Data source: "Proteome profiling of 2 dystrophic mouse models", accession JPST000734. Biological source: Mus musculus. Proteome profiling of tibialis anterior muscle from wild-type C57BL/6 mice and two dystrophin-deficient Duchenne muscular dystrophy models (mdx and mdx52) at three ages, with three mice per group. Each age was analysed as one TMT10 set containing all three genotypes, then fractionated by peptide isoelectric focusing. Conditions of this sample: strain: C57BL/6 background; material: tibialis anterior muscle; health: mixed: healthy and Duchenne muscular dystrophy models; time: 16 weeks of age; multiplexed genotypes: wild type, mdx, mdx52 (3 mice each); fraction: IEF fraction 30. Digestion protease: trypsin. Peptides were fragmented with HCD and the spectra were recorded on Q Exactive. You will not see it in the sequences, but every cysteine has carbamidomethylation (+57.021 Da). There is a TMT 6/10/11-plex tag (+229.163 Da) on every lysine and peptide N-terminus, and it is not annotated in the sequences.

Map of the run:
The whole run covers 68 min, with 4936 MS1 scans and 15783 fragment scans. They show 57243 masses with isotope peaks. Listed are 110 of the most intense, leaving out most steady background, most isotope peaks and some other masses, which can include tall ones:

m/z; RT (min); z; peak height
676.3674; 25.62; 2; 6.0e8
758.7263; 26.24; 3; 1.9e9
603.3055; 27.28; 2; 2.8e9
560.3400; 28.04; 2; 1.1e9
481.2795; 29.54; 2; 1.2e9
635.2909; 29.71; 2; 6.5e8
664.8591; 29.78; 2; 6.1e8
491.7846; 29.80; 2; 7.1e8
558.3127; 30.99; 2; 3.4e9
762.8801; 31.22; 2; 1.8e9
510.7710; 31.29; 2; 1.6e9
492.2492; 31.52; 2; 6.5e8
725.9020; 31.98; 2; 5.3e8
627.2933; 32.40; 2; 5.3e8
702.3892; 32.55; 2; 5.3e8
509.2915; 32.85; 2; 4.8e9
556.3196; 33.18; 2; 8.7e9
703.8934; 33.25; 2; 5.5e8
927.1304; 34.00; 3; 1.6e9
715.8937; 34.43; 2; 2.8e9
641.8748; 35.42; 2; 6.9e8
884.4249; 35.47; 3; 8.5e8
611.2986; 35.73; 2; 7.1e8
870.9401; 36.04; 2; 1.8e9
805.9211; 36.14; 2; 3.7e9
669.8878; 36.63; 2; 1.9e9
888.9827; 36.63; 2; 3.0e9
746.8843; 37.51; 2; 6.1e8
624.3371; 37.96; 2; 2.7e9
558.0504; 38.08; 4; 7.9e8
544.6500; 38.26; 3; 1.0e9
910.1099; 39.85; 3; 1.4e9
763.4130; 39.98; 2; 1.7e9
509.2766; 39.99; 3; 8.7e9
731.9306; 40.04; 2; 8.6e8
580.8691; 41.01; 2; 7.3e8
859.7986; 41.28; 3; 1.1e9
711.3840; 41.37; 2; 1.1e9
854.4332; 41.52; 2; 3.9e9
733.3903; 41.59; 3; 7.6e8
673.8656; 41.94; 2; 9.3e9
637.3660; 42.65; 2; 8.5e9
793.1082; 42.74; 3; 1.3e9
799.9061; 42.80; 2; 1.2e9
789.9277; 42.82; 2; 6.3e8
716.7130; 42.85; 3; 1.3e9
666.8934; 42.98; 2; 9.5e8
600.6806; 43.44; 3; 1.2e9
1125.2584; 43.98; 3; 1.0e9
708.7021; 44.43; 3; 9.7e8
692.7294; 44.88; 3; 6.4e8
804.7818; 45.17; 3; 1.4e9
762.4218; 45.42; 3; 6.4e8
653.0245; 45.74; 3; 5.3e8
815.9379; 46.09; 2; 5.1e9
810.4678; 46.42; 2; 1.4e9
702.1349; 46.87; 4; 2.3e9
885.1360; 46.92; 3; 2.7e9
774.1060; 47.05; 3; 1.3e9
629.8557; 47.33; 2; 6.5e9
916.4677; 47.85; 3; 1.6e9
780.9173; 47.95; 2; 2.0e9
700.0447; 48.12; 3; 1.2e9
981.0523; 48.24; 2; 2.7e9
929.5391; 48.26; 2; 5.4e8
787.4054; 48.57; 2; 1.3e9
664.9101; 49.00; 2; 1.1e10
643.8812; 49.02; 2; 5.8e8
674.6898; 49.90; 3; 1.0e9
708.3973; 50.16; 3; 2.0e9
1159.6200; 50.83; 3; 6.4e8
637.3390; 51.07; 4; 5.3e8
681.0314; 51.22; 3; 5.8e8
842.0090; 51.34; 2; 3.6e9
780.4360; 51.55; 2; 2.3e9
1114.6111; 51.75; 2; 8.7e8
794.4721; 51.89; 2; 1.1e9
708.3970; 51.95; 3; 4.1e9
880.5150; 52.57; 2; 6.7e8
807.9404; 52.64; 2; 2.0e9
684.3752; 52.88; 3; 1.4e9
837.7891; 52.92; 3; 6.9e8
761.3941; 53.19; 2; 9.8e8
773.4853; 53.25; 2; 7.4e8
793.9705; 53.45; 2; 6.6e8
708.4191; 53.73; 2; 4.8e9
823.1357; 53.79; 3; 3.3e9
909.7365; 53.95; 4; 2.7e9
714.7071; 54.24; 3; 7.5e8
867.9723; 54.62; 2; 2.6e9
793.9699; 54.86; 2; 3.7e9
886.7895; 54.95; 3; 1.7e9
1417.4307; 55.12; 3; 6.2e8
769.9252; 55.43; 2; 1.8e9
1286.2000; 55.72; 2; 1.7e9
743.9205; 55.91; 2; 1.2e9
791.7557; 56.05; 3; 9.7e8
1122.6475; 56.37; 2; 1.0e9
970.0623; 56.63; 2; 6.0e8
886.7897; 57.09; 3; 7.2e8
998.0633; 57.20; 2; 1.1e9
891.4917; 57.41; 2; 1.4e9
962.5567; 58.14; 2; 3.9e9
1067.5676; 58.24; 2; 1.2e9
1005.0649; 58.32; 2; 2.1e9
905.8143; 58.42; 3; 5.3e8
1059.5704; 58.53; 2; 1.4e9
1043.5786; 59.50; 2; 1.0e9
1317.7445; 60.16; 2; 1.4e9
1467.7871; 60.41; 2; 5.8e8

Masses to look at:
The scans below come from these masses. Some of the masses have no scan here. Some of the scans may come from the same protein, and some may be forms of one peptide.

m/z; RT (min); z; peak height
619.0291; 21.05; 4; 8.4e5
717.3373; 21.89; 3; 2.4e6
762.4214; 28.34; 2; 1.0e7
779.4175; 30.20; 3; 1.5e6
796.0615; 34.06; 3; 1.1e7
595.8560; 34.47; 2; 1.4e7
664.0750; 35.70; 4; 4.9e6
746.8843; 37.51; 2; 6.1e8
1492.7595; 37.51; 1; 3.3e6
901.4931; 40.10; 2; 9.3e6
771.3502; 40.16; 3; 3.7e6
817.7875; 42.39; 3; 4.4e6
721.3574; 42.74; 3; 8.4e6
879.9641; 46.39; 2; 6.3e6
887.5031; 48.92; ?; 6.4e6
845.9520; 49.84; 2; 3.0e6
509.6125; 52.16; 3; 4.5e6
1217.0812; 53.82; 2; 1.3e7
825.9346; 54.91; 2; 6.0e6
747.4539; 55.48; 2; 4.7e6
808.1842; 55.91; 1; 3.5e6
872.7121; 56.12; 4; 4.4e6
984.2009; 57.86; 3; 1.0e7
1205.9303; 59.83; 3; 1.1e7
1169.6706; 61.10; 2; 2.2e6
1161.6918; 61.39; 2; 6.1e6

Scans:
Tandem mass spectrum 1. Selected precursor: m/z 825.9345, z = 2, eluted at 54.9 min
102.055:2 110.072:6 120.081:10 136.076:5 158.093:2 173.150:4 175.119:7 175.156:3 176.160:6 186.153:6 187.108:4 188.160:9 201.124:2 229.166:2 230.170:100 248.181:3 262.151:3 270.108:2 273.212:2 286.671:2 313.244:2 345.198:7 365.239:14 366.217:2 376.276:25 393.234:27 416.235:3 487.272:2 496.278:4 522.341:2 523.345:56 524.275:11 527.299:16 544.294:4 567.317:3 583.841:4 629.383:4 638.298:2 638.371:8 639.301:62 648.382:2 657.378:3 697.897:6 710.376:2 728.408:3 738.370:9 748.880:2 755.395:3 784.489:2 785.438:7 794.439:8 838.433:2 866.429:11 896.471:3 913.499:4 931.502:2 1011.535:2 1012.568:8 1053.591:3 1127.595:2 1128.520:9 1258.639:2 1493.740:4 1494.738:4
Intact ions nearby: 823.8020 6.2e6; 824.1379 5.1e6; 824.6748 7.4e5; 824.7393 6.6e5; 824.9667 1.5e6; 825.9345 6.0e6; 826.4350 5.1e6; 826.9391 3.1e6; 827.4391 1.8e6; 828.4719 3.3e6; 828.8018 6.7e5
Top candidate: YMDVQFDFK, high
Peaks accounted for: [(120.081, "immonium F"), (136.076, "immonium Y"), (230.170, "whole tag"), (365.239, "a_1"), (376.276, "y_1"), (393.234, "b_1"), (496.278, "a_2"), (523.345, "y_2"), (524.275, "b_2"), (638.371, "y_3"), (639.301, "b_3"), (710.376, "a_4"), (738.370, "b_4"), (785.438, "y_4"), (838.433, "a_5"), (866.429, "b_5"), (896.471, "y_5-NH3"), (913.499, "y_5"), (1012.568, "y_6"), (1127.595, "y_7"), (1128.520, "b_7"), (1258.639, "y_8")]

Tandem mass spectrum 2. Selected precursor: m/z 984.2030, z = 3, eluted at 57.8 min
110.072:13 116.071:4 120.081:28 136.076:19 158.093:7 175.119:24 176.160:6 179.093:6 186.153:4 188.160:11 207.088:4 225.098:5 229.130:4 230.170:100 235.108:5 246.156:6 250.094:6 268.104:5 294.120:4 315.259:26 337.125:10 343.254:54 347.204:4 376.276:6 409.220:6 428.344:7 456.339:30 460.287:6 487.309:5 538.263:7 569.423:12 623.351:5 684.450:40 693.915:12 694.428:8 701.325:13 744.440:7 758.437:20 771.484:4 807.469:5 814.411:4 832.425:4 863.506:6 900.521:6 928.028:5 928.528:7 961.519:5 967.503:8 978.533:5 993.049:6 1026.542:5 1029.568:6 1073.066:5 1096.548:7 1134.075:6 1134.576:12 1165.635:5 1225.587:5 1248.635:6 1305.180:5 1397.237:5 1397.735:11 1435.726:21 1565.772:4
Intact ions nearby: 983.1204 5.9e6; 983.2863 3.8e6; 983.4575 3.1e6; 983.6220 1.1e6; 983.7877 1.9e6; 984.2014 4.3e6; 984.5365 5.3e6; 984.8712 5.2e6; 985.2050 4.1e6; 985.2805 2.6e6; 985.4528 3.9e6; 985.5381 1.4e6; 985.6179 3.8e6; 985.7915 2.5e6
Top candidate: LILDSEEKEPLEECLAYLTAR, high
Peaks accounted for: [(136.076, "immonium Y"), (158.093, "y_1-NH3"), (175.119, "y_1"), (229.130, "y_2-NH3"), (230.170, "whole tag"), (235.108, "internal-AY"), (246.156, "y_2"), (315.259, "a_1"), (343.254, "b_1"), (347.204, "y_3"), (428.344, "a_2"), (456.339, "b_2"), (460.287, "y_4"), (487.309, "internal-EK"), (569.423, "b_3"), (623.351, "y_5"), (684.450, "b_4"), (693.915, "b_8++"), (758.437, "b_9++"), (771.484, "b_5"), (807.469, "y_7"), (832.425, "y_19+++"), (863.506, "b_11++"), (900.521, "b_6"), (928.028, "b_12++"), (928.528, "b_12++ M+1"), (961.519, "y_14++"), (967.503, "y_8"), (978.533, "prec-NH3+++"), (1029.568, "b_7"), (1096.548, "y_9"), (1134.075, "y_17++"), (1134.576, "y_17++ M+1"), (1225.587, "y_10"), (1435.726, "y_12")]

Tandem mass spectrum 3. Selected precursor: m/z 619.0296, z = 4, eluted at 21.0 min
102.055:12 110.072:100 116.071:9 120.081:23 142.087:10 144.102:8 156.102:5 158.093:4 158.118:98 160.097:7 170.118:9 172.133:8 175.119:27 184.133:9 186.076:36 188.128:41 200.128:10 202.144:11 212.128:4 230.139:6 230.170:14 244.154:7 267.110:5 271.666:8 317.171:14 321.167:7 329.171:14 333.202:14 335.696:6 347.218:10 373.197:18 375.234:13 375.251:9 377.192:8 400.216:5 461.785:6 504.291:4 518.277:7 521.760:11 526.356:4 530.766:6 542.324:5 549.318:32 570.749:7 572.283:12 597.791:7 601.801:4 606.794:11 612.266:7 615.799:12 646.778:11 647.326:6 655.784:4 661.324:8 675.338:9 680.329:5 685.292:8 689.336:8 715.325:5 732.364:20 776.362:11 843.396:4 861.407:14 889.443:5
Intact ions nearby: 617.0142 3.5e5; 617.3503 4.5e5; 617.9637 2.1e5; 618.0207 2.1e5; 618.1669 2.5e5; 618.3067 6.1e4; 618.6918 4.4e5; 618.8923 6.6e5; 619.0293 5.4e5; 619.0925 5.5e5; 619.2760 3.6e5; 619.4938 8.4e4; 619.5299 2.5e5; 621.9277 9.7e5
Top candidate: S(+79.97)RSQEQDTSFHEANGDTVR, low; else SRS(+79.97)QEQDTSFHEANGDTVR, low
Fragments explained for the first candidate: [(102.055, "immonium E"), (110.072, "immonium H"), (120.081, "immonium F"), (158.093, "y_1-NH3"), (175.119, "y_1"), (230.170, "whole tag"), (271.666, "b_3-H3PO4++"), (335.696, "b_4-H3PO4++"), (375.234, "y_3"), (400.216, "b_5-H3PO4++"), (521.760, "b_7-H3PO4++"), (542.324, "b_3-H3PO4"), (570.749, "b_7++"), (572.283, "b_8-H3PO4++"), (612.266, "b_8-H2O++"), (615.799, "b_9-H3PO4++"), (655.784, "b_9-H2O++"), (661.324, "y_6"), (689.336, "b_10-H3PO4++"), (732.364, "y_7"), (843.396, "y_8-H2O"), (861.407, "y_8")]

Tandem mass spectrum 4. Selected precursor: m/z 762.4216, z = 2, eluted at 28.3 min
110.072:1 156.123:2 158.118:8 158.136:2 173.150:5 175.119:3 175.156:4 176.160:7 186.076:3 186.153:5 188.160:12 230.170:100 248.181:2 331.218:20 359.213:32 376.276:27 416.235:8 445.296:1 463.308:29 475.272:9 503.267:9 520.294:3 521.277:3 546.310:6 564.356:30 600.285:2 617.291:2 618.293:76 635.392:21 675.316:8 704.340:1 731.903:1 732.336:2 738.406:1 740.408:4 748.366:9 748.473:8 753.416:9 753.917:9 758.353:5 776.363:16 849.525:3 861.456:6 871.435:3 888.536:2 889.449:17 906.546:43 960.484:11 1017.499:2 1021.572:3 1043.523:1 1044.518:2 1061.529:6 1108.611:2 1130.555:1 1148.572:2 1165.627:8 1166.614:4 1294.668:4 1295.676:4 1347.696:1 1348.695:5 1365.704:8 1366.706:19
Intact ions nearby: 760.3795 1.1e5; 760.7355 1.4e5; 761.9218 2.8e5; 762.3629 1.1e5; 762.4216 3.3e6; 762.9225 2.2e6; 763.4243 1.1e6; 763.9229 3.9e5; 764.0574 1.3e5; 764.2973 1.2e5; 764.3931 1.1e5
Top candidate: EGSDGTLATSK, high
Peaks accounted for: [(230.170, "whole tag"), (331.218, "a_1"), (359.213, "b_1"), (376.276, "y_1"), (416.235, "b_2"), (445.296, "y_2-H2O"), (463.308, "y_2"), (475.272, "a_3"), (503.267, "b_3"), (564.356, "y_3"), (600.285, "b_4-H2O"), (618.293, "b_4"), (635.392, "y_4"), (675.316, "b_5"), (748.366, "a_6"), (748.473, "y_5"), (753.416, "prec-H2O++"), (753.917, "prec-H2O++ M+1"), (758.353, "b_6-H2O"), (776.363, "b_6"), (849.525, "y_6"), (861.456, "a_7"), (871.435, "b_7-H2O"), (888.536, "y_7-H2O"), (889.449, "b_7"), (906.546, "y_7"), (960.484, "b_8"), (1021.572, "y_8"), (1043.523, "b_9-H2O"), (1044.518, "b_9-H2O M+1"), (1061.529, "b_9"), (1108.611, "y_9"), (1130.555, "b_10-H2O"), (1148.572, "b_10"), (1165.627, "y_10")]

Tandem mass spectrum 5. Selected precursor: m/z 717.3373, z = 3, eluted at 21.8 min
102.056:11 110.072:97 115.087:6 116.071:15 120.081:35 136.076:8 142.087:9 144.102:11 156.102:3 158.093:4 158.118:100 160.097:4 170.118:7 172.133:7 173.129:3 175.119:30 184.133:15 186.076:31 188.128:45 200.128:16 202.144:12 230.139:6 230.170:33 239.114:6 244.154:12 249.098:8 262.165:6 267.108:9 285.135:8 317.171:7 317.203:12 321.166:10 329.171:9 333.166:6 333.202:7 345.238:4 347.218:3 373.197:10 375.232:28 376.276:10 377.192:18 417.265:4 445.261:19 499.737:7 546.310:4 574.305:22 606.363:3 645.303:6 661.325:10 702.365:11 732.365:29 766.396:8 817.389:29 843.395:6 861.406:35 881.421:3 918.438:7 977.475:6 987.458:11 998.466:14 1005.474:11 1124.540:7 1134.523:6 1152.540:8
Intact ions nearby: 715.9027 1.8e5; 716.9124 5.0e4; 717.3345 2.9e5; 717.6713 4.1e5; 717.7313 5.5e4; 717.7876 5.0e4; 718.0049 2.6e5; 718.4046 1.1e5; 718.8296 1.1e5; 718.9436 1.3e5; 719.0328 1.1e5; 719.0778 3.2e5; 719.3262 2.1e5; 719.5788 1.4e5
Top candidate: SQEQDTSFHEANGDTVR, high
Peaks accounted for: [(102.056, "immonium E"), (110.072, "immonium H"), (120.081, "immonium F"), (158.093, "y_1-NH3"), (175.119, "y_1"), (230.170, "whole tag"), (239.114, "internal-HE-CO"), (249.098, "internal-HE-H2O"), (267.108, "internal-HE"), (285.135, "internal-FH"), (317.203, "b_1"), (375.232, "y_3"), (417.265, "a_2"), (445.261, "b_2"), (499.737, "y_9++"), (546.310, "a_3"), (574.305, "b_3"), (645.303, "b_9++"), (661.325, "y_6"), (702.365, "b_4"), (732.365, "y_7"), (817.389, "b_5"), (843.395, "y_8-H2O"), (861.406, "y_8"), (918.438, "b_6"), (977.475, "a_7"), (987.458, "b_7-H2O"), (998.466, "y_9"), (1005.474, "b_7"), (1124.540, "a_8"), (1134.523, "b_8-H2O"), (1152.540, "b_8")]

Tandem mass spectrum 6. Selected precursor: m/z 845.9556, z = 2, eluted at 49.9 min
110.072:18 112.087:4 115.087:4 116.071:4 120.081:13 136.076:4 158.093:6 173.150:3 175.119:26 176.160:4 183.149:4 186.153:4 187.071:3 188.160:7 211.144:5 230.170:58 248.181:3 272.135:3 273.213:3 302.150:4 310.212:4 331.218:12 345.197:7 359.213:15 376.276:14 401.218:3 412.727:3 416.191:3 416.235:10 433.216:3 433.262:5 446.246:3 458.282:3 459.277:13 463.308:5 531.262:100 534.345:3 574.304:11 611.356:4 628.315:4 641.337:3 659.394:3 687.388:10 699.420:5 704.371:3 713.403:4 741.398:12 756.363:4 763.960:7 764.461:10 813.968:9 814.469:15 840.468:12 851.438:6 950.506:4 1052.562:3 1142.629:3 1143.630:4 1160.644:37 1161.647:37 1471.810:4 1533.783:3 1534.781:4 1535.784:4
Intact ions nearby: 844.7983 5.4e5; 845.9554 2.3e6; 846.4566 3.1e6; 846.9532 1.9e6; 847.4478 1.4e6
Top candidate: EGDPLVFATVGSNR, high
Peaks accounted for: [(112.087, "immonium R-NH3"), (120.081, "immonium F"), (158.093, "y_1-NH3"), (175.119, "y_1"), (183.149, "internal-PL-CO"), (211.144, "internal-PL"), (230.170, "whole tag"), (272.135, "y_2-NH3"), (310.212, "internal-PLV"), (331.218, "a_1"), (359.213, "b_1"), (416.191, "y_4-NH3"), (416.235, "b_2"), (433.216, "y_4"), (531.262, "b_3"), (628.315, "b_4"), (704.371, "y_7"), (713.403, "a_5"), (741.398, "b_5"), (840.468, "b_6"), (851.438, "y_8"), (950.506, "y_9"), (1142.629, "y_11-H2O"), (1143.630, "y_11-H2O M+1"), (1160.644, "y_11"), (1161.647, "y_11 M+1")]

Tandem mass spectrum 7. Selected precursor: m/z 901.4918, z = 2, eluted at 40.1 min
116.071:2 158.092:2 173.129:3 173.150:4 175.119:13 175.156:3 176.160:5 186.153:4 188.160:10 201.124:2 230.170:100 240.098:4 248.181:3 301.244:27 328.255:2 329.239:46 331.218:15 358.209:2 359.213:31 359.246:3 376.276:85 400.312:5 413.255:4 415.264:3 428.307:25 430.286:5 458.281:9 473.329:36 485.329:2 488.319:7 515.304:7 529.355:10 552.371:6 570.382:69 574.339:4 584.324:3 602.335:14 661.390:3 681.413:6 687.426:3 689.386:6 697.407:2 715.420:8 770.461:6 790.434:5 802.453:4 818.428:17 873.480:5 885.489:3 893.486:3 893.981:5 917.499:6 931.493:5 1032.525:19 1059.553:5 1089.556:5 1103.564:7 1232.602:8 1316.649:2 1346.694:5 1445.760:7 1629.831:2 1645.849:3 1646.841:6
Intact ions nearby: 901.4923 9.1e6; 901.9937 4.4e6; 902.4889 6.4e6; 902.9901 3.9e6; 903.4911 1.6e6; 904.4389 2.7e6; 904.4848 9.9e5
Top candidate: VVTCEVDAEPPK, high
Peaks accounted for: [(173.129, "internal-VT-CO"), (201.124, "internal-VT"), (230.170, "whole tag"), (301.244, "a_1"), (329.239, "b_1"), (359.246, "y_1-NH3"), (376.276, "y_1"), (400.312, "a_2"), (428.307, "b_2"), (473.329, "y_2"), (529.355, "b_3"), (552.371, "y_3-H2O"), (570.382, "y_3"), (661.390, "a_4"), (681.413, "y_4-H2O"), (689.386, "b_4"), (770.461, "y_5"), (790.434, "a_5"), (818.428, "b_5"), (885.489, "y_6"), (917.499, "b_6"), (1032.525, "b_7"), (1103.564, "b_8"), (1232.602, "b_9")]

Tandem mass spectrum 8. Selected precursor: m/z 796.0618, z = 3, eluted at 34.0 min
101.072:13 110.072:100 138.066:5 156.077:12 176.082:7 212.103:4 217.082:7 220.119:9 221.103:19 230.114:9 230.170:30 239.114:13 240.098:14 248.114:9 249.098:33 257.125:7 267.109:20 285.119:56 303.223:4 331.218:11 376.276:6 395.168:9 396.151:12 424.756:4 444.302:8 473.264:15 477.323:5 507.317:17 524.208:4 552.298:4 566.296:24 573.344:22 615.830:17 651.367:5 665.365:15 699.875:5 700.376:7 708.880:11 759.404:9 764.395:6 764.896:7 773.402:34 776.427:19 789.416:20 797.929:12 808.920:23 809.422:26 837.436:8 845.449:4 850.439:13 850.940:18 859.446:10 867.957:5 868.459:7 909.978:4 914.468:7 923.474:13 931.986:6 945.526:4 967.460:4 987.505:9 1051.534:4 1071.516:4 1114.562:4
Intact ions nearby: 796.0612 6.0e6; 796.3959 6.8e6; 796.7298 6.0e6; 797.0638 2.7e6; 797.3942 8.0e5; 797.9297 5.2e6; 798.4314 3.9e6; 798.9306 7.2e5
Top candidate: TIETRDGEVVSEATQQQHE, high
Peaks accounted for: [(101.072, "immonium Q"), (110.072, "immonium H"), (212.103, "internal-TQ-H2O"), (217.082, "internal-SE"), (230.114, "internal-TQ"), (230.170, "whole tag"), (257.125, "internal-QQ"), (267.109, "y_2-H2O"), (285.119, "y_2"), (303.223, "a_1"), (331.218, "b_1"), (395.168, "y_3-H2O"), (396.151, "y_3-NH3"), (444.302, "b_2"), (473.264, "b_6++"), (524.208, "y_4-NH3"), (566.296, "b_8++"), (573.344, "b_3"), (615.830, "b_9++"), (665.365, "b_10++"), (699.875, "b_11-H2O++"), (700.376, "b_11-H2O++ M+1"), (708.880, "b_11++"), (764.395, "b_12-H2O++"), (764.896, "b_12-NH3++"), (773.402, "b_12++"), (808.920, "b_13++"), (809.422, "b_13++ M+1"), (850.439, "b_14-H2O++"), (850.940, "b_14-H2O++ M+1"), (859.446, "b_14++"), (914.468, "b_15-H2O++"), (923.474, "b_15++"), (945.526, "b_6"), (987.505, "b_16++"), (1051.534, "b_17++"), (1114.562, "b_8-NH3")]

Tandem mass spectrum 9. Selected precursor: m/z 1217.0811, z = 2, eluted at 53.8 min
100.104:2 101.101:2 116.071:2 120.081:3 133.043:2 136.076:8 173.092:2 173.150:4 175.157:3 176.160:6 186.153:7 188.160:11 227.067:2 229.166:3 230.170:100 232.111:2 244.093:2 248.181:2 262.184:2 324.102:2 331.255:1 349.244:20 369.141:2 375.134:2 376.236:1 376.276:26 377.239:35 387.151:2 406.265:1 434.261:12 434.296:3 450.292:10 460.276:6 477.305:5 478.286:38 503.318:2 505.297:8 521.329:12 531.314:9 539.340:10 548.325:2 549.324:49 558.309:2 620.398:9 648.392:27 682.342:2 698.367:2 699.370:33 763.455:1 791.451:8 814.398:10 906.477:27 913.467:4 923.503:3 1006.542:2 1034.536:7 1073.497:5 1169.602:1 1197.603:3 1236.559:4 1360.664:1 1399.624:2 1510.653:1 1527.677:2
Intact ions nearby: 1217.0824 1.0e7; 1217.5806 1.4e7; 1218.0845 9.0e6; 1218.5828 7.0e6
Top candidate: FTAVE(+14.02)DQYYCVDCYK, fairly high
Peaks accounted for: [(120.081, "immonium F"), (133.043, "immonium C(cam)"), (136.076, "immonium Y"), (173.092, "internal-TA"), (230.170, "whole tag"), (244.093, "internal-DQ"), (324.102, "internal-YC"), (349.244, "a_1"), (369.141, "internal-E(+14.02)DQ-H2O"), (375.134, "internal-CVD"), (376.276, "y_1"), (377.239, "b_1"), (387.151, "internal-E(+14.02)DQ"), (450.292, "a_2"), (460.276, "b_2-H2O"), (478.286, "b_2"), (521.329, "a_3"), (531.314, "b_3-H2O"), (539.340, "y_2"), (549.324, "b_3"), (620.398, "a_4"), (648.392, "b_4"), (682.342, "y_3-NH3"), (699.370, "y_3"), (763.455, "a_5"), (791.451, "b_5"), (814.398, "y_4"), (906.477, "b_6"), (913.467, "y_5"), (1006.542, "a_7"), (1034.536, "b_7"), (1073.497, "y_6"), (1169.602, "a_8"), (1197.603, "b_8"), (1236.559, "y_7"), (1360.664, "b_9"), (1399.624, "y_8"), (1510.653, "y_9-NH3"), (1527.677, "y_9")]

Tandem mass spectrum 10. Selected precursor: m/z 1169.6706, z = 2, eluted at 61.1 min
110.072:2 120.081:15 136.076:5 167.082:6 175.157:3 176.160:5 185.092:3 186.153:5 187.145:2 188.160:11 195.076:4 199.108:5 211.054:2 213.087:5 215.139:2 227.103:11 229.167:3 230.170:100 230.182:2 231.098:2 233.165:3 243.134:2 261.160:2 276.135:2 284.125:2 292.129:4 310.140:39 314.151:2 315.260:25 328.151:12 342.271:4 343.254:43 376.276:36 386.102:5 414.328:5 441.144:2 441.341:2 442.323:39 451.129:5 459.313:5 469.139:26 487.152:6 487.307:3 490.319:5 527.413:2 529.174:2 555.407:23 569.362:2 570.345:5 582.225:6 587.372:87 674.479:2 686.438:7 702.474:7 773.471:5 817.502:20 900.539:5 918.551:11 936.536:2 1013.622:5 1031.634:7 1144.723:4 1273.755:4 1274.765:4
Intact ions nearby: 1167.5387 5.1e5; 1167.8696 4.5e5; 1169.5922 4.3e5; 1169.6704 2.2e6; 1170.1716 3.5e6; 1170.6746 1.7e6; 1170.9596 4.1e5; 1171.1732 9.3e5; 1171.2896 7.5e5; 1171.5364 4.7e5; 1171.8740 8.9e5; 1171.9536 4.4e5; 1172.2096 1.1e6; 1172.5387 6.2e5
Top candidate: IVLFDTLLEEYSVPNK, high
Peaks accounted for: [(120.081, "immonium F"), (136.076, "immonium Y"), (187.145, "internal-TL-CO"), (215.139, "internal-TL"), (230.170, "whole tag"), (233.165, "internal-LF-CO"), (243.134, "internal-LE"), (261.160, "internal-LF"), (315.260, "a_1"), (343.254, "b_1"), (376.276, "y_1"), (414.328, "a_2"), (442.323, "b_2"), (490.319, "y_2"), (527.413, "a_3"), (555.407, "b_3"), (569.362, "y_3-H2O"), (570.345, "y_3-NH3"), (587.372, "y_3"), (674.479, "a_4"), (686.438, "y_4"), (702.474, "b_4"), (773.471, "y_5"), (817.502, "b_5"), (900.539, "b_6-H2O"), (918.551, "b_6"), (936.536, "y_6"), (1013.622, "b_7-H2O"), (1031.634, "b_7"), (1144.723, "b_8"), (1273.755, "b_9"), (1274.765, "b_9 M+1")]

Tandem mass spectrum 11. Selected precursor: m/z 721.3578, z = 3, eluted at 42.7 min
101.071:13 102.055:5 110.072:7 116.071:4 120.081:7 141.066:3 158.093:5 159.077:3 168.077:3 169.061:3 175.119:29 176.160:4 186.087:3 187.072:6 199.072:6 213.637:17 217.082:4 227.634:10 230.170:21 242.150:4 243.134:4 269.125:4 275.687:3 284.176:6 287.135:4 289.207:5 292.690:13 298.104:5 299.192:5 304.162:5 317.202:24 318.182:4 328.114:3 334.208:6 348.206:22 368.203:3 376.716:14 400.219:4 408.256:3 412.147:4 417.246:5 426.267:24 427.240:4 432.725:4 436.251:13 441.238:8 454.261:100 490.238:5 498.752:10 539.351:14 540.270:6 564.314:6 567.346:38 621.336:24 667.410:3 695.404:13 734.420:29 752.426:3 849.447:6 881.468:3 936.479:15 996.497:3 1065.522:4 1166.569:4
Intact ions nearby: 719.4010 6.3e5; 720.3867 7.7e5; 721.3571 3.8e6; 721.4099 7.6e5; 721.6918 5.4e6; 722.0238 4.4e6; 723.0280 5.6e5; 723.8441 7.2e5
Top candidate: SHLQGEDTESDLGFLER, high
Peaks accounted for: [(101.071, "immonium Q"), (102.055, "immonium E"), (110.072, "immonium H"), (120.081, "immonium F"), (158.093, "y_1-NH3"), (159.077, "internal-GE-CO"), (169.061, "internal-GE-H2O"), (175.119, "y_1"), (186.087, "internal-QG"), (187.072, "internal-GE"), (199.072, "internal-DT-H2O"), (217.082, "internal-DT"), (227.634, "b_2++"), (230.170, "whole tag"), (242.150, "internal-LQ"), (243.134, "internal-LE"), (284.176, "b_3++"), (287.135, "y_2-NH3"), (289.207, "a_1"), (304.162, "y_2"), (317.202, "b_1"), (318.182, "internal-LGF"), (348.206, "b_4++"), (368.203, "b_5-NH3++"), (376.716, "b_5++"), (400.219, "y_3-NH3"), (417.246, "y_3"), (426.267, "a_2"), (432.725, "b_6-NH3++"), (436.251, "b_2-H2O"), (441.238, "b_6++"), (454.261, "b_2"), (490.238, "b_7-NH3++"), (498.752, "b_7++"), (539.351, "a_3"), (540.270, "b_8-H2O++"), (564.314, "y_4"), (567.346, "b_3"), (621.336, "y_5"), (667.410, "a_4"), (695.404, "b_4"), (734.420, "y_6"), (752.426, "b_5"), (849.447, "y_7"), (881.468, "b_6"), (936.479, "y_8"), (996.497, "b_7"), (1065.522, "y_9"), (1166.569, "y_10")]

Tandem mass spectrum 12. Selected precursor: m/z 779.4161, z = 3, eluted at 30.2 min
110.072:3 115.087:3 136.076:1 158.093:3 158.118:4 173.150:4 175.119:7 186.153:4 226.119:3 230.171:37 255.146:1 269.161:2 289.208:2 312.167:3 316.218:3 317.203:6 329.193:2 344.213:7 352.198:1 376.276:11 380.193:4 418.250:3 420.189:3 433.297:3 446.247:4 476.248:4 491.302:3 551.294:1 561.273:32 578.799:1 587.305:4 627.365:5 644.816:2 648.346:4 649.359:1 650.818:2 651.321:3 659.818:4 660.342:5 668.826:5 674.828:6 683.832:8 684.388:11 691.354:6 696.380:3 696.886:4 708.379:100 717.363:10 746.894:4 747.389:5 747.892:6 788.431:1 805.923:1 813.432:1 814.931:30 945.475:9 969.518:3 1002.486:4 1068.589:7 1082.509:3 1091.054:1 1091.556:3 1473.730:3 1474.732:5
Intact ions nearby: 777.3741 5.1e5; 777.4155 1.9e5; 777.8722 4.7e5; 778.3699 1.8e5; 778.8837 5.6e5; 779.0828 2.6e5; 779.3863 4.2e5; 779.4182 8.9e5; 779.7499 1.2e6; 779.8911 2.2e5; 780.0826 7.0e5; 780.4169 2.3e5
Top candidate: SEDVGVEGPKGDPGPQGPR, high
Peaks accounted for: [(158.093, "y_1-NH3"), (175.119, "y_1"), (226.119, "internal-PQ"), (230.171, "whole tag"), (255.146, "y_2-NH3"), (289.208, "a_1"), (312.167, "y_3-NH3"), (317.203, "b_1"), (329.193, "y_3"), (380.193, "internal-PGPQ"), (418.250, "a_2"), (446.247, "b_2"), (561.273, "b_3"), (627.365, "internal-PKGD"), (660.342, "b_4"), (691.354, "y_7-NH3"), (696.380, "y_12++"), (696.886, "y_12++ M+1"), (708.379, "y_7"), (717.363, "b_5"), (805.923, "b_12-H2O++"), (814.931, "b_12++"), (945.475, "b_7")]

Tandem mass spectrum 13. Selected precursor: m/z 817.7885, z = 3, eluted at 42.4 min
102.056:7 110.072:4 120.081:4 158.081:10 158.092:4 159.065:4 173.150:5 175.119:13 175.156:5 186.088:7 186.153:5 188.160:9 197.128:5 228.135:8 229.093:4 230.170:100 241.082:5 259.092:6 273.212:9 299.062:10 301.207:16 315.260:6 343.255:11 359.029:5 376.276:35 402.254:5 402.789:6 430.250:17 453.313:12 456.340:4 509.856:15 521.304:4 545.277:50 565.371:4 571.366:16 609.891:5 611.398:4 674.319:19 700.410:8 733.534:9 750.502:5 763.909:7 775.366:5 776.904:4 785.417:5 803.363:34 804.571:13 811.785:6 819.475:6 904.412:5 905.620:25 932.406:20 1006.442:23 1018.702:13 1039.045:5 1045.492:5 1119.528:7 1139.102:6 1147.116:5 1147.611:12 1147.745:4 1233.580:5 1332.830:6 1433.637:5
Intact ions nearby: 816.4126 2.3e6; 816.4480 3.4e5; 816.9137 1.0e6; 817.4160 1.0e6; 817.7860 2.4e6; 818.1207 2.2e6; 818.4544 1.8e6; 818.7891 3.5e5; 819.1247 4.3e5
Top candidate: LEDE(+14.02)EEMNAELTAKK, very low; else LEDEE(+14.02)EMNAELTAKK, very low; else LEDEEE(+14.02)MNAELTAKK, very low; else LE(+14.02)DEEEMNAELTAKK, very low
Fragments explained for the first candidate: [(102.056, "immonium E"), (230.170, "whole tag"), (315.260, "a_1"), (343.255, "b_1"), (376.276, "y_1"), (402.789, "y_3++"), (453.313, "y_4++"), (509.856, "y_5++"), (565.371, "y_6-H2O++"), (609.891, "y_7++"), (733.534, "y_2"), (804.571, "y_3"), (811.785, "prec-H2O+++"), (905.620, "y_4"), (1018.702, "y_5"), (1147.745, "y_6"), (1332.830, "y_8"), (1433.637, "b_10")]

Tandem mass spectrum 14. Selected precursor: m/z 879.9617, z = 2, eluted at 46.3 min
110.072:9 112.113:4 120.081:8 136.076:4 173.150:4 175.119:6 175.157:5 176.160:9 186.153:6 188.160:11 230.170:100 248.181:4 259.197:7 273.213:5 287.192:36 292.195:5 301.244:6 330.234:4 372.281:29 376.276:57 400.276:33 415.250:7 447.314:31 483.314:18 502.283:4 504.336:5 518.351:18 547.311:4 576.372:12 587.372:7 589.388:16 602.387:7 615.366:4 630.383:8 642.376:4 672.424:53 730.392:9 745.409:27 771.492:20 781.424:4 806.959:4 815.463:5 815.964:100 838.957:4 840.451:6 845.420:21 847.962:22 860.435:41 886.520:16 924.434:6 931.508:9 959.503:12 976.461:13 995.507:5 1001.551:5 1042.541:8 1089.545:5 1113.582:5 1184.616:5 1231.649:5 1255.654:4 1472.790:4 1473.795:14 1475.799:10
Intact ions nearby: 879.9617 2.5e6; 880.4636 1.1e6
Top candidate: GLM(+15.99)FDDVM(+15.99)AAAK, medium
Peaks accounted for: [(120.081, "immonium F"), (230.170, "whole tag"), (259.197, "a_1"), (287.192, "b_1"), (372.281, "a_2"), (376.276, "y_1"), (400.276, "b_2"), (447.314, "y_2"), (483.314, "b_3-CH4SO"), (518.351, "y_3"), (547.311, "b_3"), (589.388, "y_4"), (630.383, "b_4-CH4SO"), (672.424, "y_5-CH4SO"), (745.409, "b_5-CH4SO"), (771.492, "y_6-CH4SO"), (847.962, "prec-CH4SO++"), (860.435, "b_6-CH4SO"), (886.520, "y_7-CH4SO"), (924.434, "b_6"), (959.503, "b_7-CH4SO"), (1001.551, "y_8-CH4SO")]

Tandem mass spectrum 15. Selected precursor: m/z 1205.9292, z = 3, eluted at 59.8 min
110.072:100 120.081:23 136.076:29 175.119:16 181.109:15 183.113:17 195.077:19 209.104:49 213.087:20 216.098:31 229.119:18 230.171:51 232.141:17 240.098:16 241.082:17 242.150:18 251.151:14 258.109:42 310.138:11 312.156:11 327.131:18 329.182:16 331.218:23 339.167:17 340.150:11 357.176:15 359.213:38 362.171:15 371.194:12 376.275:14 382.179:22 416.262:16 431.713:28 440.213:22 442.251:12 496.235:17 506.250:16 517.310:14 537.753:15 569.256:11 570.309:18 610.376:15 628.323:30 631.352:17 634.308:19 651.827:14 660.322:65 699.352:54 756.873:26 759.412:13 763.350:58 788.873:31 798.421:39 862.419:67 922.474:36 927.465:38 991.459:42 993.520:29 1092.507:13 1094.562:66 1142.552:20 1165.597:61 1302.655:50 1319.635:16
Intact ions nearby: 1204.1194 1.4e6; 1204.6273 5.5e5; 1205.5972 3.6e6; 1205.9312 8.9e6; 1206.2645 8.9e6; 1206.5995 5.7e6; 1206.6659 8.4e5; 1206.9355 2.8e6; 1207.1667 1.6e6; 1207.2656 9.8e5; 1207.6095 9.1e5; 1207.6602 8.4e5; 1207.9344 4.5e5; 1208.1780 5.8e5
Top candidate: EM(+15.99)QEVETNLQEVVFDYLHATAYQNTALGR selected as M+1, high
Peaks accounted for: [(110.072, "immonium H"), (120.081, "immonium F"), (136.076, "immonium Y"), (175.119, "y_1"), (181.109, "internal-HA-CO"), (209.104, "internal-HA"), (216.098, "internal-TN"), (229.119, "internal-EV"), (230.171, "whole tag"), (232.141, "y_2"), (240.098, "internal-QE-H2O"), (242.150, "internal-LQ"), (251.151, "internal-LH"), (258.109, "internal-QE"), (329.182, "internal-TNL"), (331.218, "a_1"), (339.167, "internal-QEV-H2O"), (357.176, "internal-QEV"), (359.213, "b_1"), (362.171, "internal-VFD"), (371.194, "internal-LQE"), (416.262, "y_4"), (442.251, "b_2-CH4SO"), (506.250, "b_2"), (517.310, "y_5"), (570.309, "b_3-CH4SO"), (631.352, "y_6"), (634.308, "b_3"), (651.827, "y_12++"), (699.352, "b_4-CH4SO"), (759.412, "y_7"), (763.350, "b_4"), (798.421, "b_5-CH4SO"), (862.419, "b_5"), (922.474, "y_8"), (927.465, "b_6-CH4SO"), (991.459, "b_6"), (993.520, "y_9"), (1092.507, "b_7"), (1094.562, "y_10"), (1142.552, "b_8-CH4SO"), (1165.597, "y_11"), (1302.655, "y_12"), (1319.635, "b_9")]

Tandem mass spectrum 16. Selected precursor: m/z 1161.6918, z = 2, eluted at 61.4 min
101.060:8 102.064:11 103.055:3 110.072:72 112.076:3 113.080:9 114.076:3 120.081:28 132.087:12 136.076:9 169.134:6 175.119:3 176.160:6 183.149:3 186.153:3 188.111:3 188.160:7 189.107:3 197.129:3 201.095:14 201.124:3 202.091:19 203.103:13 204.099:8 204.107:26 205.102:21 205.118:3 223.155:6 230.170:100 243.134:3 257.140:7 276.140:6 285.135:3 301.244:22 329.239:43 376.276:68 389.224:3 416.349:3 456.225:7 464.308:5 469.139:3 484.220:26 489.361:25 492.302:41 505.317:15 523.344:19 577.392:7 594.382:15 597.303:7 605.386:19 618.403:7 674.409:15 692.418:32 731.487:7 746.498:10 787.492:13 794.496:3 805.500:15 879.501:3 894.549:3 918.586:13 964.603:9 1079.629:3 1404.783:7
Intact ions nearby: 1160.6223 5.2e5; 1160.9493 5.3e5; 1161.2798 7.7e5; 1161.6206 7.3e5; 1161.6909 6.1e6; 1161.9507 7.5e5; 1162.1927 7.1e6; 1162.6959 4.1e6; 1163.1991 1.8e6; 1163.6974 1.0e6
Top candidate: VYISLLPLDDGLSLAFK, high
Peaks accounted for: [(120.081, "immonium F"), (136.076, "immonium Y"), (201.124, "internal-IS"), (230.170, "whole tag"), (301.244, "a_1"), (329.239, "b_1"), (376.276, "y_1"), (464.308, "a_2"), (492.302, "b_2"), (523.344, "y_2"), (577.392, "a_3"), (594.382, "y_3"), (605.386, "b_3"), (674.409, "b_4-H2O"), (692.418, "b_4"), (787.492, "b_5-H2O"), (794.496, "y_5"), (805.500, "b_5"), (918.586, "b_6"), (964.603, "y_7"), (1079.629, "y_8"), (1404.783, "y_11")]

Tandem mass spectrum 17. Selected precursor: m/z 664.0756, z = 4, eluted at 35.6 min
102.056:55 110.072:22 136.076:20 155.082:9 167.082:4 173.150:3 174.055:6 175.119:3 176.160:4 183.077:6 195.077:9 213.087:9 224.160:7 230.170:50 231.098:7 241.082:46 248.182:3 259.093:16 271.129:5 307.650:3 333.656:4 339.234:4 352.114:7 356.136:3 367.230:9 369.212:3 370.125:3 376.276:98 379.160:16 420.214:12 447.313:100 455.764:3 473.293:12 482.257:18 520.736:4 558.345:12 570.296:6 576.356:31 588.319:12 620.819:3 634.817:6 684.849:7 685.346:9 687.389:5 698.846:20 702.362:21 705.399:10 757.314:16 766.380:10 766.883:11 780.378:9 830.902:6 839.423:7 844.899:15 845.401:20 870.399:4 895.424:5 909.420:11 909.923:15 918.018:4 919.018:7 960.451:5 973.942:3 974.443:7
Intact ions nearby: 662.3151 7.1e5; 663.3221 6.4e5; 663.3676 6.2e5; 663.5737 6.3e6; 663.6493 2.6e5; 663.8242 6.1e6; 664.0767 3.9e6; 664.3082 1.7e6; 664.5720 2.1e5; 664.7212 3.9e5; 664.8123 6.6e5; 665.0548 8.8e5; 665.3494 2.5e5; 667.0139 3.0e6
Top candidate: HDCDLLREQYEEEMEAK, high
Peaks accounted for: [(102.056, "immonium E"), (110.072, "immonium H"), (136.076, "immonium Y"), (224.160, "y_2++"), (230.170, "whole tag"), (231.098, "internal-EE-CO"), (241.082, "internal-EE-H2O"), (259.093, "internal-EE"), (339.234, "a_1"), (367.230, "b_1"), (376.276, "y_1"), (379.160, "b_4++"), (447.313, "y_2"), (482.257, "b_2"), (558.345, "y_3-H2O"), (570.296, "b_7++"), (576.356, "y_3"), (634.817, "b_8++"), (698.846, "b_9++"), (757.314, "b_4"), (780.378, "b_10++"), (844.899, "b_11++"), (845.401, "b_11++ M+1"), (870.399, "b_5"), (909.420, "b_12++"), (909.923, "b_12++ M+1"), (973.942, "b_13++")]

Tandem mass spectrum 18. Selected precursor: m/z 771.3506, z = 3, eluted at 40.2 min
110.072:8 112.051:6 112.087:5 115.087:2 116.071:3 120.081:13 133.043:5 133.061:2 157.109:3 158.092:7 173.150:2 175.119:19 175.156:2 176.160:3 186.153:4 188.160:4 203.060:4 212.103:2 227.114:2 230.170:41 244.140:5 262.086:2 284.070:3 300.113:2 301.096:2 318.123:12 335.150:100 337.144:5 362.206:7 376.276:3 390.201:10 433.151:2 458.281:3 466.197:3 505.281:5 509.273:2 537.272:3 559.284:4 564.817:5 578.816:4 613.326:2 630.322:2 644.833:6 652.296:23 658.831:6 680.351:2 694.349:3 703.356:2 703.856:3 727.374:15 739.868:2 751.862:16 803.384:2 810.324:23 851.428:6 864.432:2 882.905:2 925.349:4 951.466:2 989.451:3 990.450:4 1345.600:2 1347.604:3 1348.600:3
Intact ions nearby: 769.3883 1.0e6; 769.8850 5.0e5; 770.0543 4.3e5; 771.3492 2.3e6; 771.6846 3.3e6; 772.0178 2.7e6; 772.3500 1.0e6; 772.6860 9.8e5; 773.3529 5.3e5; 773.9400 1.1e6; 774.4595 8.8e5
Top candidate: CFDKFCAN(+0.98)TCVDCR, high
Peaks accounted for: [(112.087, "immonium R-NH3"), (120.081, "immonium F"), (133.043, "immonium C(cam)"), (157.109, "y_1-H2O"), (158.092, "y_1-NH3"), (175.119, "y_1"), (230.170, "whole tag"), (262.086, "internal-TC"), (318.123, "y_2-NH3"), (335.150, "y_2"), (362.206, "a_1"), (390.201, "b_1"), (433.151, "y_3-NH3"), (505.281, "b_4++"), (509.273, "a_2"), (537.272, "b_2"), (578.816, "b_5++"), (652.296, "b_3"), (658.831, "b_6++"), (694.349, "b_7++"), (751.862, "b_8++"), (810.324, "y_6"), (925.349, "y_7"), (989.451, "b_12++")]

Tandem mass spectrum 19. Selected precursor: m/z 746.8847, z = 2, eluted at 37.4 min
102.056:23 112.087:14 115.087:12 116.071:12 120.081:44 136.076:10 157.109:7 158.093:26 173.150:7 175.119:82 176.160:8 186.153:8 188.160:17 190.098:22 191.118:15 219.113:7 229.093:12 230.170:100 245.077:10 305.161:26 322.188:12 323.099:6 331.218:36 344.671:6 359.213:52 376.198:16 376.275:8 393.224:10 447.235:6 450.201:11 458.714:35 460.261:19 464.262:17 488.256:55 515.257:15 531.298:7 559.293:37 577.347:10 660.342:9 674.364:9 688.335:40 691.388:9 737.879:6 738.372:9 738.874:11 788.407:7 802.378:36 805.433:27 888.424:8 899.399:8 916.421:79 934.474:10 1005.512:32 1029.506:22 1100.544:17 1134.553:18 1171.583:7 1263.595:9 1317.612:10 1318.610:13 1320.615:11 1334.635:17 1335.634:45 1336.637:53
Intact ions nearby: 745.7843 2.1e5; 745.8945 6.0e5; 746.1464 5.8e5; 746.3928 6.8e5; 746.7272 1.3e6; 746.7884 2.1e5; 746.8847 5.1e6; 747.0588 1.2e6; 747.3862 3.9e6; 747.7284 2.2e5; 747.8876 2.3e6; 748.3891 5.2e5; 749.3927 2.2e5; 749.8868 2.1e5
Top candidate: EEAENNLAAFR, high
Peaks accounted for: [(102.056, "immonium E"), (112.087, "immonium R-NH3"), (120.081, "immonium F"), (157.109, "y_1-H2O"), (158.093, "y_1-NH3"), (175.119, "y_1"), (191.118, "internal-AF-CO"), (219.113, "internal-AF"), (229.093, "internal-NN"), (230.170, "whole tag"), (305.161, "y_2-NH3"), (322.188, "y_2"), (331.218, "a_1"), (359.213, "b_1"), (376.198, "y_3-NH3"), (393.224, "y_3"), (447.235, "y_4-NH3"), (460.261, "a_2"), (464.262, "y_4"), (488.256, "b_2"), (531.298, "a_3"), (559.293, "b_3"), (577.347, "y_5"), (660.342, "a_4"), (674.364, "y_6-NH3"), (688.335, "b_4"), (691.388, "y_6"), (737.879, "prec-H2O++"), (738.372, "prec-NH3++"), (738.874, "prec-NH3++ M+1"), (788.407, "y_7-NH3"), (802.378, "b_5"), (805.433, "y_7"), (888.424, "a_6"), (899.399, "b_6-NH3"), (916.421, "b_6"), (934.474, "y_8"), (1005.512, "y_9"), (1029.506, "b_7"), (1100.544, "b_8"), (1134.553, "y_10"), (1171.583, "b_9")]

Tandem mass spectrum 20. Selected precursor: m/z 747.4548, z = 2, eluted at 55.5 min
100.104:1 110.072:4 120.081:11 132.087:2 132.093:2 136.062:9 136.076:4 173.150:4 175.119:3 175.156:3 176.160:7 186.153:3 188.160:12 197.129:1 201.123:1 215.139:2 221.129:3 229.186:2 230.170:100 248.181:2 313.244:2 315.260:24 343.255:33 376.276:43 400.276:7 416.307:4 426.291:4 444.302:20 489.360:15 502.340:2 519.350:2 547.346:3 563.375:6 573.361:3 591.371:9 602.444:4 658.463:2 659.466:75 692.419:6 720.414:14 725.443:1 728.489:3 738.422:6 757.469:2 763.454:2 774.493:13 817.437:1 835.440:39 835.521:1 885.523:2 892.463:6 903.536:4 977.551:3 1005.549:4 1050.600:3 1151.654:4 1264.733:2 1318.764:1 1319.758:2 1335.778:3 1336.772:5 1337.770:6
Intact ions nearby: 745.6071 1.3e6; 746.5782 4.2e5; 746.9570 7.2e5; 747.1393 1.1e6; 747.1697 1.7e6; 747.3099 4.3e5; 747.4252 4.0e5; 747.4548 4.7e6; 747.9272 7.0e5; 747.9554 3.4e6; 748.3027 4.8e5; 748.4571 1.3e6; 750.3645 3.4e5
Top candidate: LTFEN(+0.98)GLLK, high
Peaks accounted for: [(120.081, "immonium F"), (230.170, "whole tag"), (315.260, "a_1"), (343.255, "b_1"), (376.276, "y_1"), (416.307, "a_2"), (426.291, "b_2-H2O"), (444.302, "b_2"), (489.360, "y_2"), (563.375, "a_3"), (573.361, "b_3-H2O"), (591.371, "b_3"), (602.444, "y_3"), (659.466, "y_4"), (692.419, "a_4"), (720.414, "b_4"), (757.469, "y_5-NH3"), (774.493, "y_5"), (817.437, "b_5-H2O"), (835.440, "b_5"), (885.523, "y_6-H2O"), (892.463, "b_6"), (903.536, "y_6"), (977.551, "a_7"), (1005.549, "b_7"), (1050.600, "y_7"), (1151.654, "y_8")]

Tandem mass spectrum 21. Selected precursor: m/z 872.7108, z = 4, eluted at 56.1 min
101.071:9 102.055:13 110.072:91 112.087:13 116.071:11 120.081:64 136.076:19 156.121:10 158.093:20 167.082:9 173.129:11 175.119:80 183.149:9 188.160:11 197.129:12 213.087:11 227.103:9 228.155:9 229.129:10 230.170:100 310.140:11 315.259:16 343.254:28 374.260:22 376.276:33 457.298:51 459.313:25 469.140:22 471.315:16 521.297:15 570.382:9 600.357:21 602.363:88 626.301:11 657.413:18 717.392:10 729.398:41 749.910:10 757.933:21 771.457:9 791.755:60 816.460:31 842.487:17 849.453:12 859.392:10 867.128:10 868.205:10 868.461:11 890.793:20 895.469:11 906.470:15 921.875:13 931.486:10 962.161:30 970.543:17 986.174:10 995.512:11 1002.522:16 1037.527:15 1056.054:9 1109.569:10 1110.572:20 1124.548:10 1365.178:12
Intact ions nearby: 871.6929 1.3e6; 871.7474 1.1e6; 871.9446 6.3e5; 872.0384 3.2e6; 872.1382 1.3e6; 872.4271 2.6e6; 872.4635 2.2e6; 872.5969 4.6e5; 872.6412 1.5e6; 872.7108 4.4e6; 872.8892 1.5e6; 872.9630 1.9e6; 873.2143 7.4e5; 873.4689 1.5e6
Top candidate: LQEEIQLREEAENN(+0.98)LAAFRADVDAATLAR selected as M+1, medium; else LQEEIQLREEAEN(+0.98)NLAAFRADVDAATLAR selected as M+1, very low
Fragments explained for the first candidate: [(101.071, "immonium Q"), (102.055, "immonium E"), (112.087, "immonium R-NH3"), (120.081, "immonium F"), (158.093, "y_1-NH3"), (175.119, "y_1"), (229.129, "y_2-NH3"), (230.170, "whole tag"), (315.259, "a_1"), (343.254, "b_1"), (471.315, "b_2"), (600.357, "b_3"), (602.363, "y_6"), (717.392, "y_7"), (729.398, "b_4"), (816.460, "y_8"), (842.487, "b_5"), (849.453, "b_12++"), (868.205, "prec-NH3++++"), (868.461, "prec-NH3++++ M+1"), (895.469, "y_17++"), (906.470, "b_13++"), (931.486, "y_9"), (970.543, "b_6"), (986.174, "b_24+++"), (995.512, "y_19++"), (1002.522, "y_10"), (1056.054, "b_16++"), (1124.548, "y_21++")]

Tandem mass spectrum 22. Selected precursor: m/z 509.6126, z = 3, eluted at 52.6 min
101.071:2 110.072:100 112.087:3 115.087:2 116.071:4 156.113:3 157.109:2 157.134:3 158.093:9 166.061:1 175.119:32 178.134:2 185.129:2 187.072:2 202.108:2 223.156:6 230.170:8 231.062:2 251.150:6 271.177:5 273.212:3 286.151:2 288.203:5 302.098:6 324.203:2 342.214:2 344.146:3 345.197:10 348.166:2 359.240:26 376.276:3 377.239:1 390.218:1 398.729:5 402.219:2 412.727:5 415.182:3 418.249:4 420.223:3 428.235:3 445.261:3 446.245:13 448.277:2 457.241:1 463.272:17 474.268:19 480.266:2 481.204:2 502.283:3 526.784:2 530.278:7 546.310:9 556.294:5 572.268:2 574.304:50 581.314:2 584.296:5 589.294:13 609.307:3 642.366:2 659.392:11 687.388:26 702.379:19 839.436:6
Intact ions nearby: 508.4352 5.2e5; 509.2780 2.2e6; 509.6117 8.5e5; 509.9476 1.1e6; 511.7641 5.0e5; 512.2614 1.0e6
Top candidate: no confident match

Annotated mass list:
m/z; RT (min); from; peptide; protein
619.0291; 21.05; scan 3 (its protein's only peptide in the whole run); S(+79.97)RSQEQDTSFHEANGDTVR (site uncertain); Styxl2 (rests on one peptide)
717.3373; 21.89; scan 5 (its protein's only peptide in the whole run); SQEQDTSFHEANGDTVR; Styxl2 (rests on one peptide)
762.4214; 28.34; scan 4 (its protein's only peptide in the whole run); EGSDGTLATSK; Srpra (rests on one peptide)
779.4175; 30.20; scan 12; SEDVGVEGPKGDPGPQGPR; Col1a1
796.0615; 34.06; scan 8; TIETRDGEVVSEATQQQHE; Des
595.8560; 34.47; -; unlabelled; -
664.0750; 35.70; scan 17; HDCDLLREQYEEEMEAK; Myh6
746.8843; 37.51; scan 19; EEAENNLAAFR; Des
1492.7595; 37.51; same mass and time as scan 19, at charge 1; EEAENNLAAFR; Des
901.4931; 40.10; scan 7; VVTCEVDAEPPK; Comtd1
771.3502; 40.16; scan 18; CFDKFCAN(+0.98)TCVDCR; Fhl1
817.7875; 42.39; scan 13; LEDE(+14.02)EEMNAELTAKK (site uncertain); Myh6 (or a close relative)
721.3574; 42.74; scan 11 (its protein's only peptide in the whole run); SHLQGEDTESDLGFLER; Igfn1 (rests on one peptide)
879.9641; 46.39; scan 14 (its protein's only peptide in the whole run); GLM(+15.99)FDDVM(+15.99)AAAK (uncertain); Tcp11l2, if the peptide is right (rests on one peptide)
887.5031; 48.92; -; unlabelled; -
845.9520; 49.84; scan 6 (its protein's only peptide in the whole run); EGDPLVFATVGSNR; Eed (rests on one peptide)
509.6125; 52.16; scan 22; unlabelled; -
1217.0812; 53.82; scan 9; FTAVE(+14.02)DQYYCVDCYK; Fhl1
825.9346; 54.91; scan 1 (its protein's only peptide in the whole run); YMDVQFDFK; Myo1c (rests on one peptide)
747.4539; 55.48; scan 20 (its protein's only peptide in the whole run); LTFEN(+0.98)GLLK; Igf2r (rests on one peptide)
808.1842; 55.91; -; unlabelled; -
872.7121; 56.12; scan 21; LQEEIQLREEAENN(+0.98)LAAFRADVDAATLAR selected as M+1 (uncertain); Des
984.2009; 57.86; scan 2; LILDSEEKEPLEECLAYLTAR; Flad1
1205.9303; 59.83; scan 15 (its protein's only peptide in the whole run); EM(+15.99)QEVETNLQEVVFDYLHATAYQNTALGR selected as M+1; Pmpcb (rests on one peptide)
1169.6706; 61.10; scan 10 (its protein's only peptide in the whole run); IVLFDTLLEEYSVPNK; Zmpste24 (rests on one peptide)
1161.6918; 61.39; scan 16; VYISLLPLDDGLSLAFK; Comtd1

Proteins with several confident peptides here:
- Scans 3 and 5: 2 peptides of Serine/threonine/tyrosine-interacting-like protein 2 (Styxl2, Q148W8). These scans cover residues 964-982 of its 1138 residues.
- Scans 7 and 16: 2 peptides of Catechol O-methyltransferase domain-containing protein 1 (Comtd1, Q8BIG7). These scans cover residues 130-141 and 245-261 of its 262 residues.
- Scans 8, 19 and 21: 3 peptides of Desmin (Des, P31001). These scans cover residues 193-221 and 449-467 of its 469 residues.
- Scans 9 and 18: 2 peptides of Four and a half LIM domains protein 1 (Fhl1, P97447). These scans cover residues 31-44 and 200-214 of its 280 residues.
- Scans 13 and 17: 2 peptides of Myosin-6 (Myh6, Q02566). These scans cover residues 928-942 and 1340-1356 of its 1938 residues. 1 of the peptides could also come from a close relative.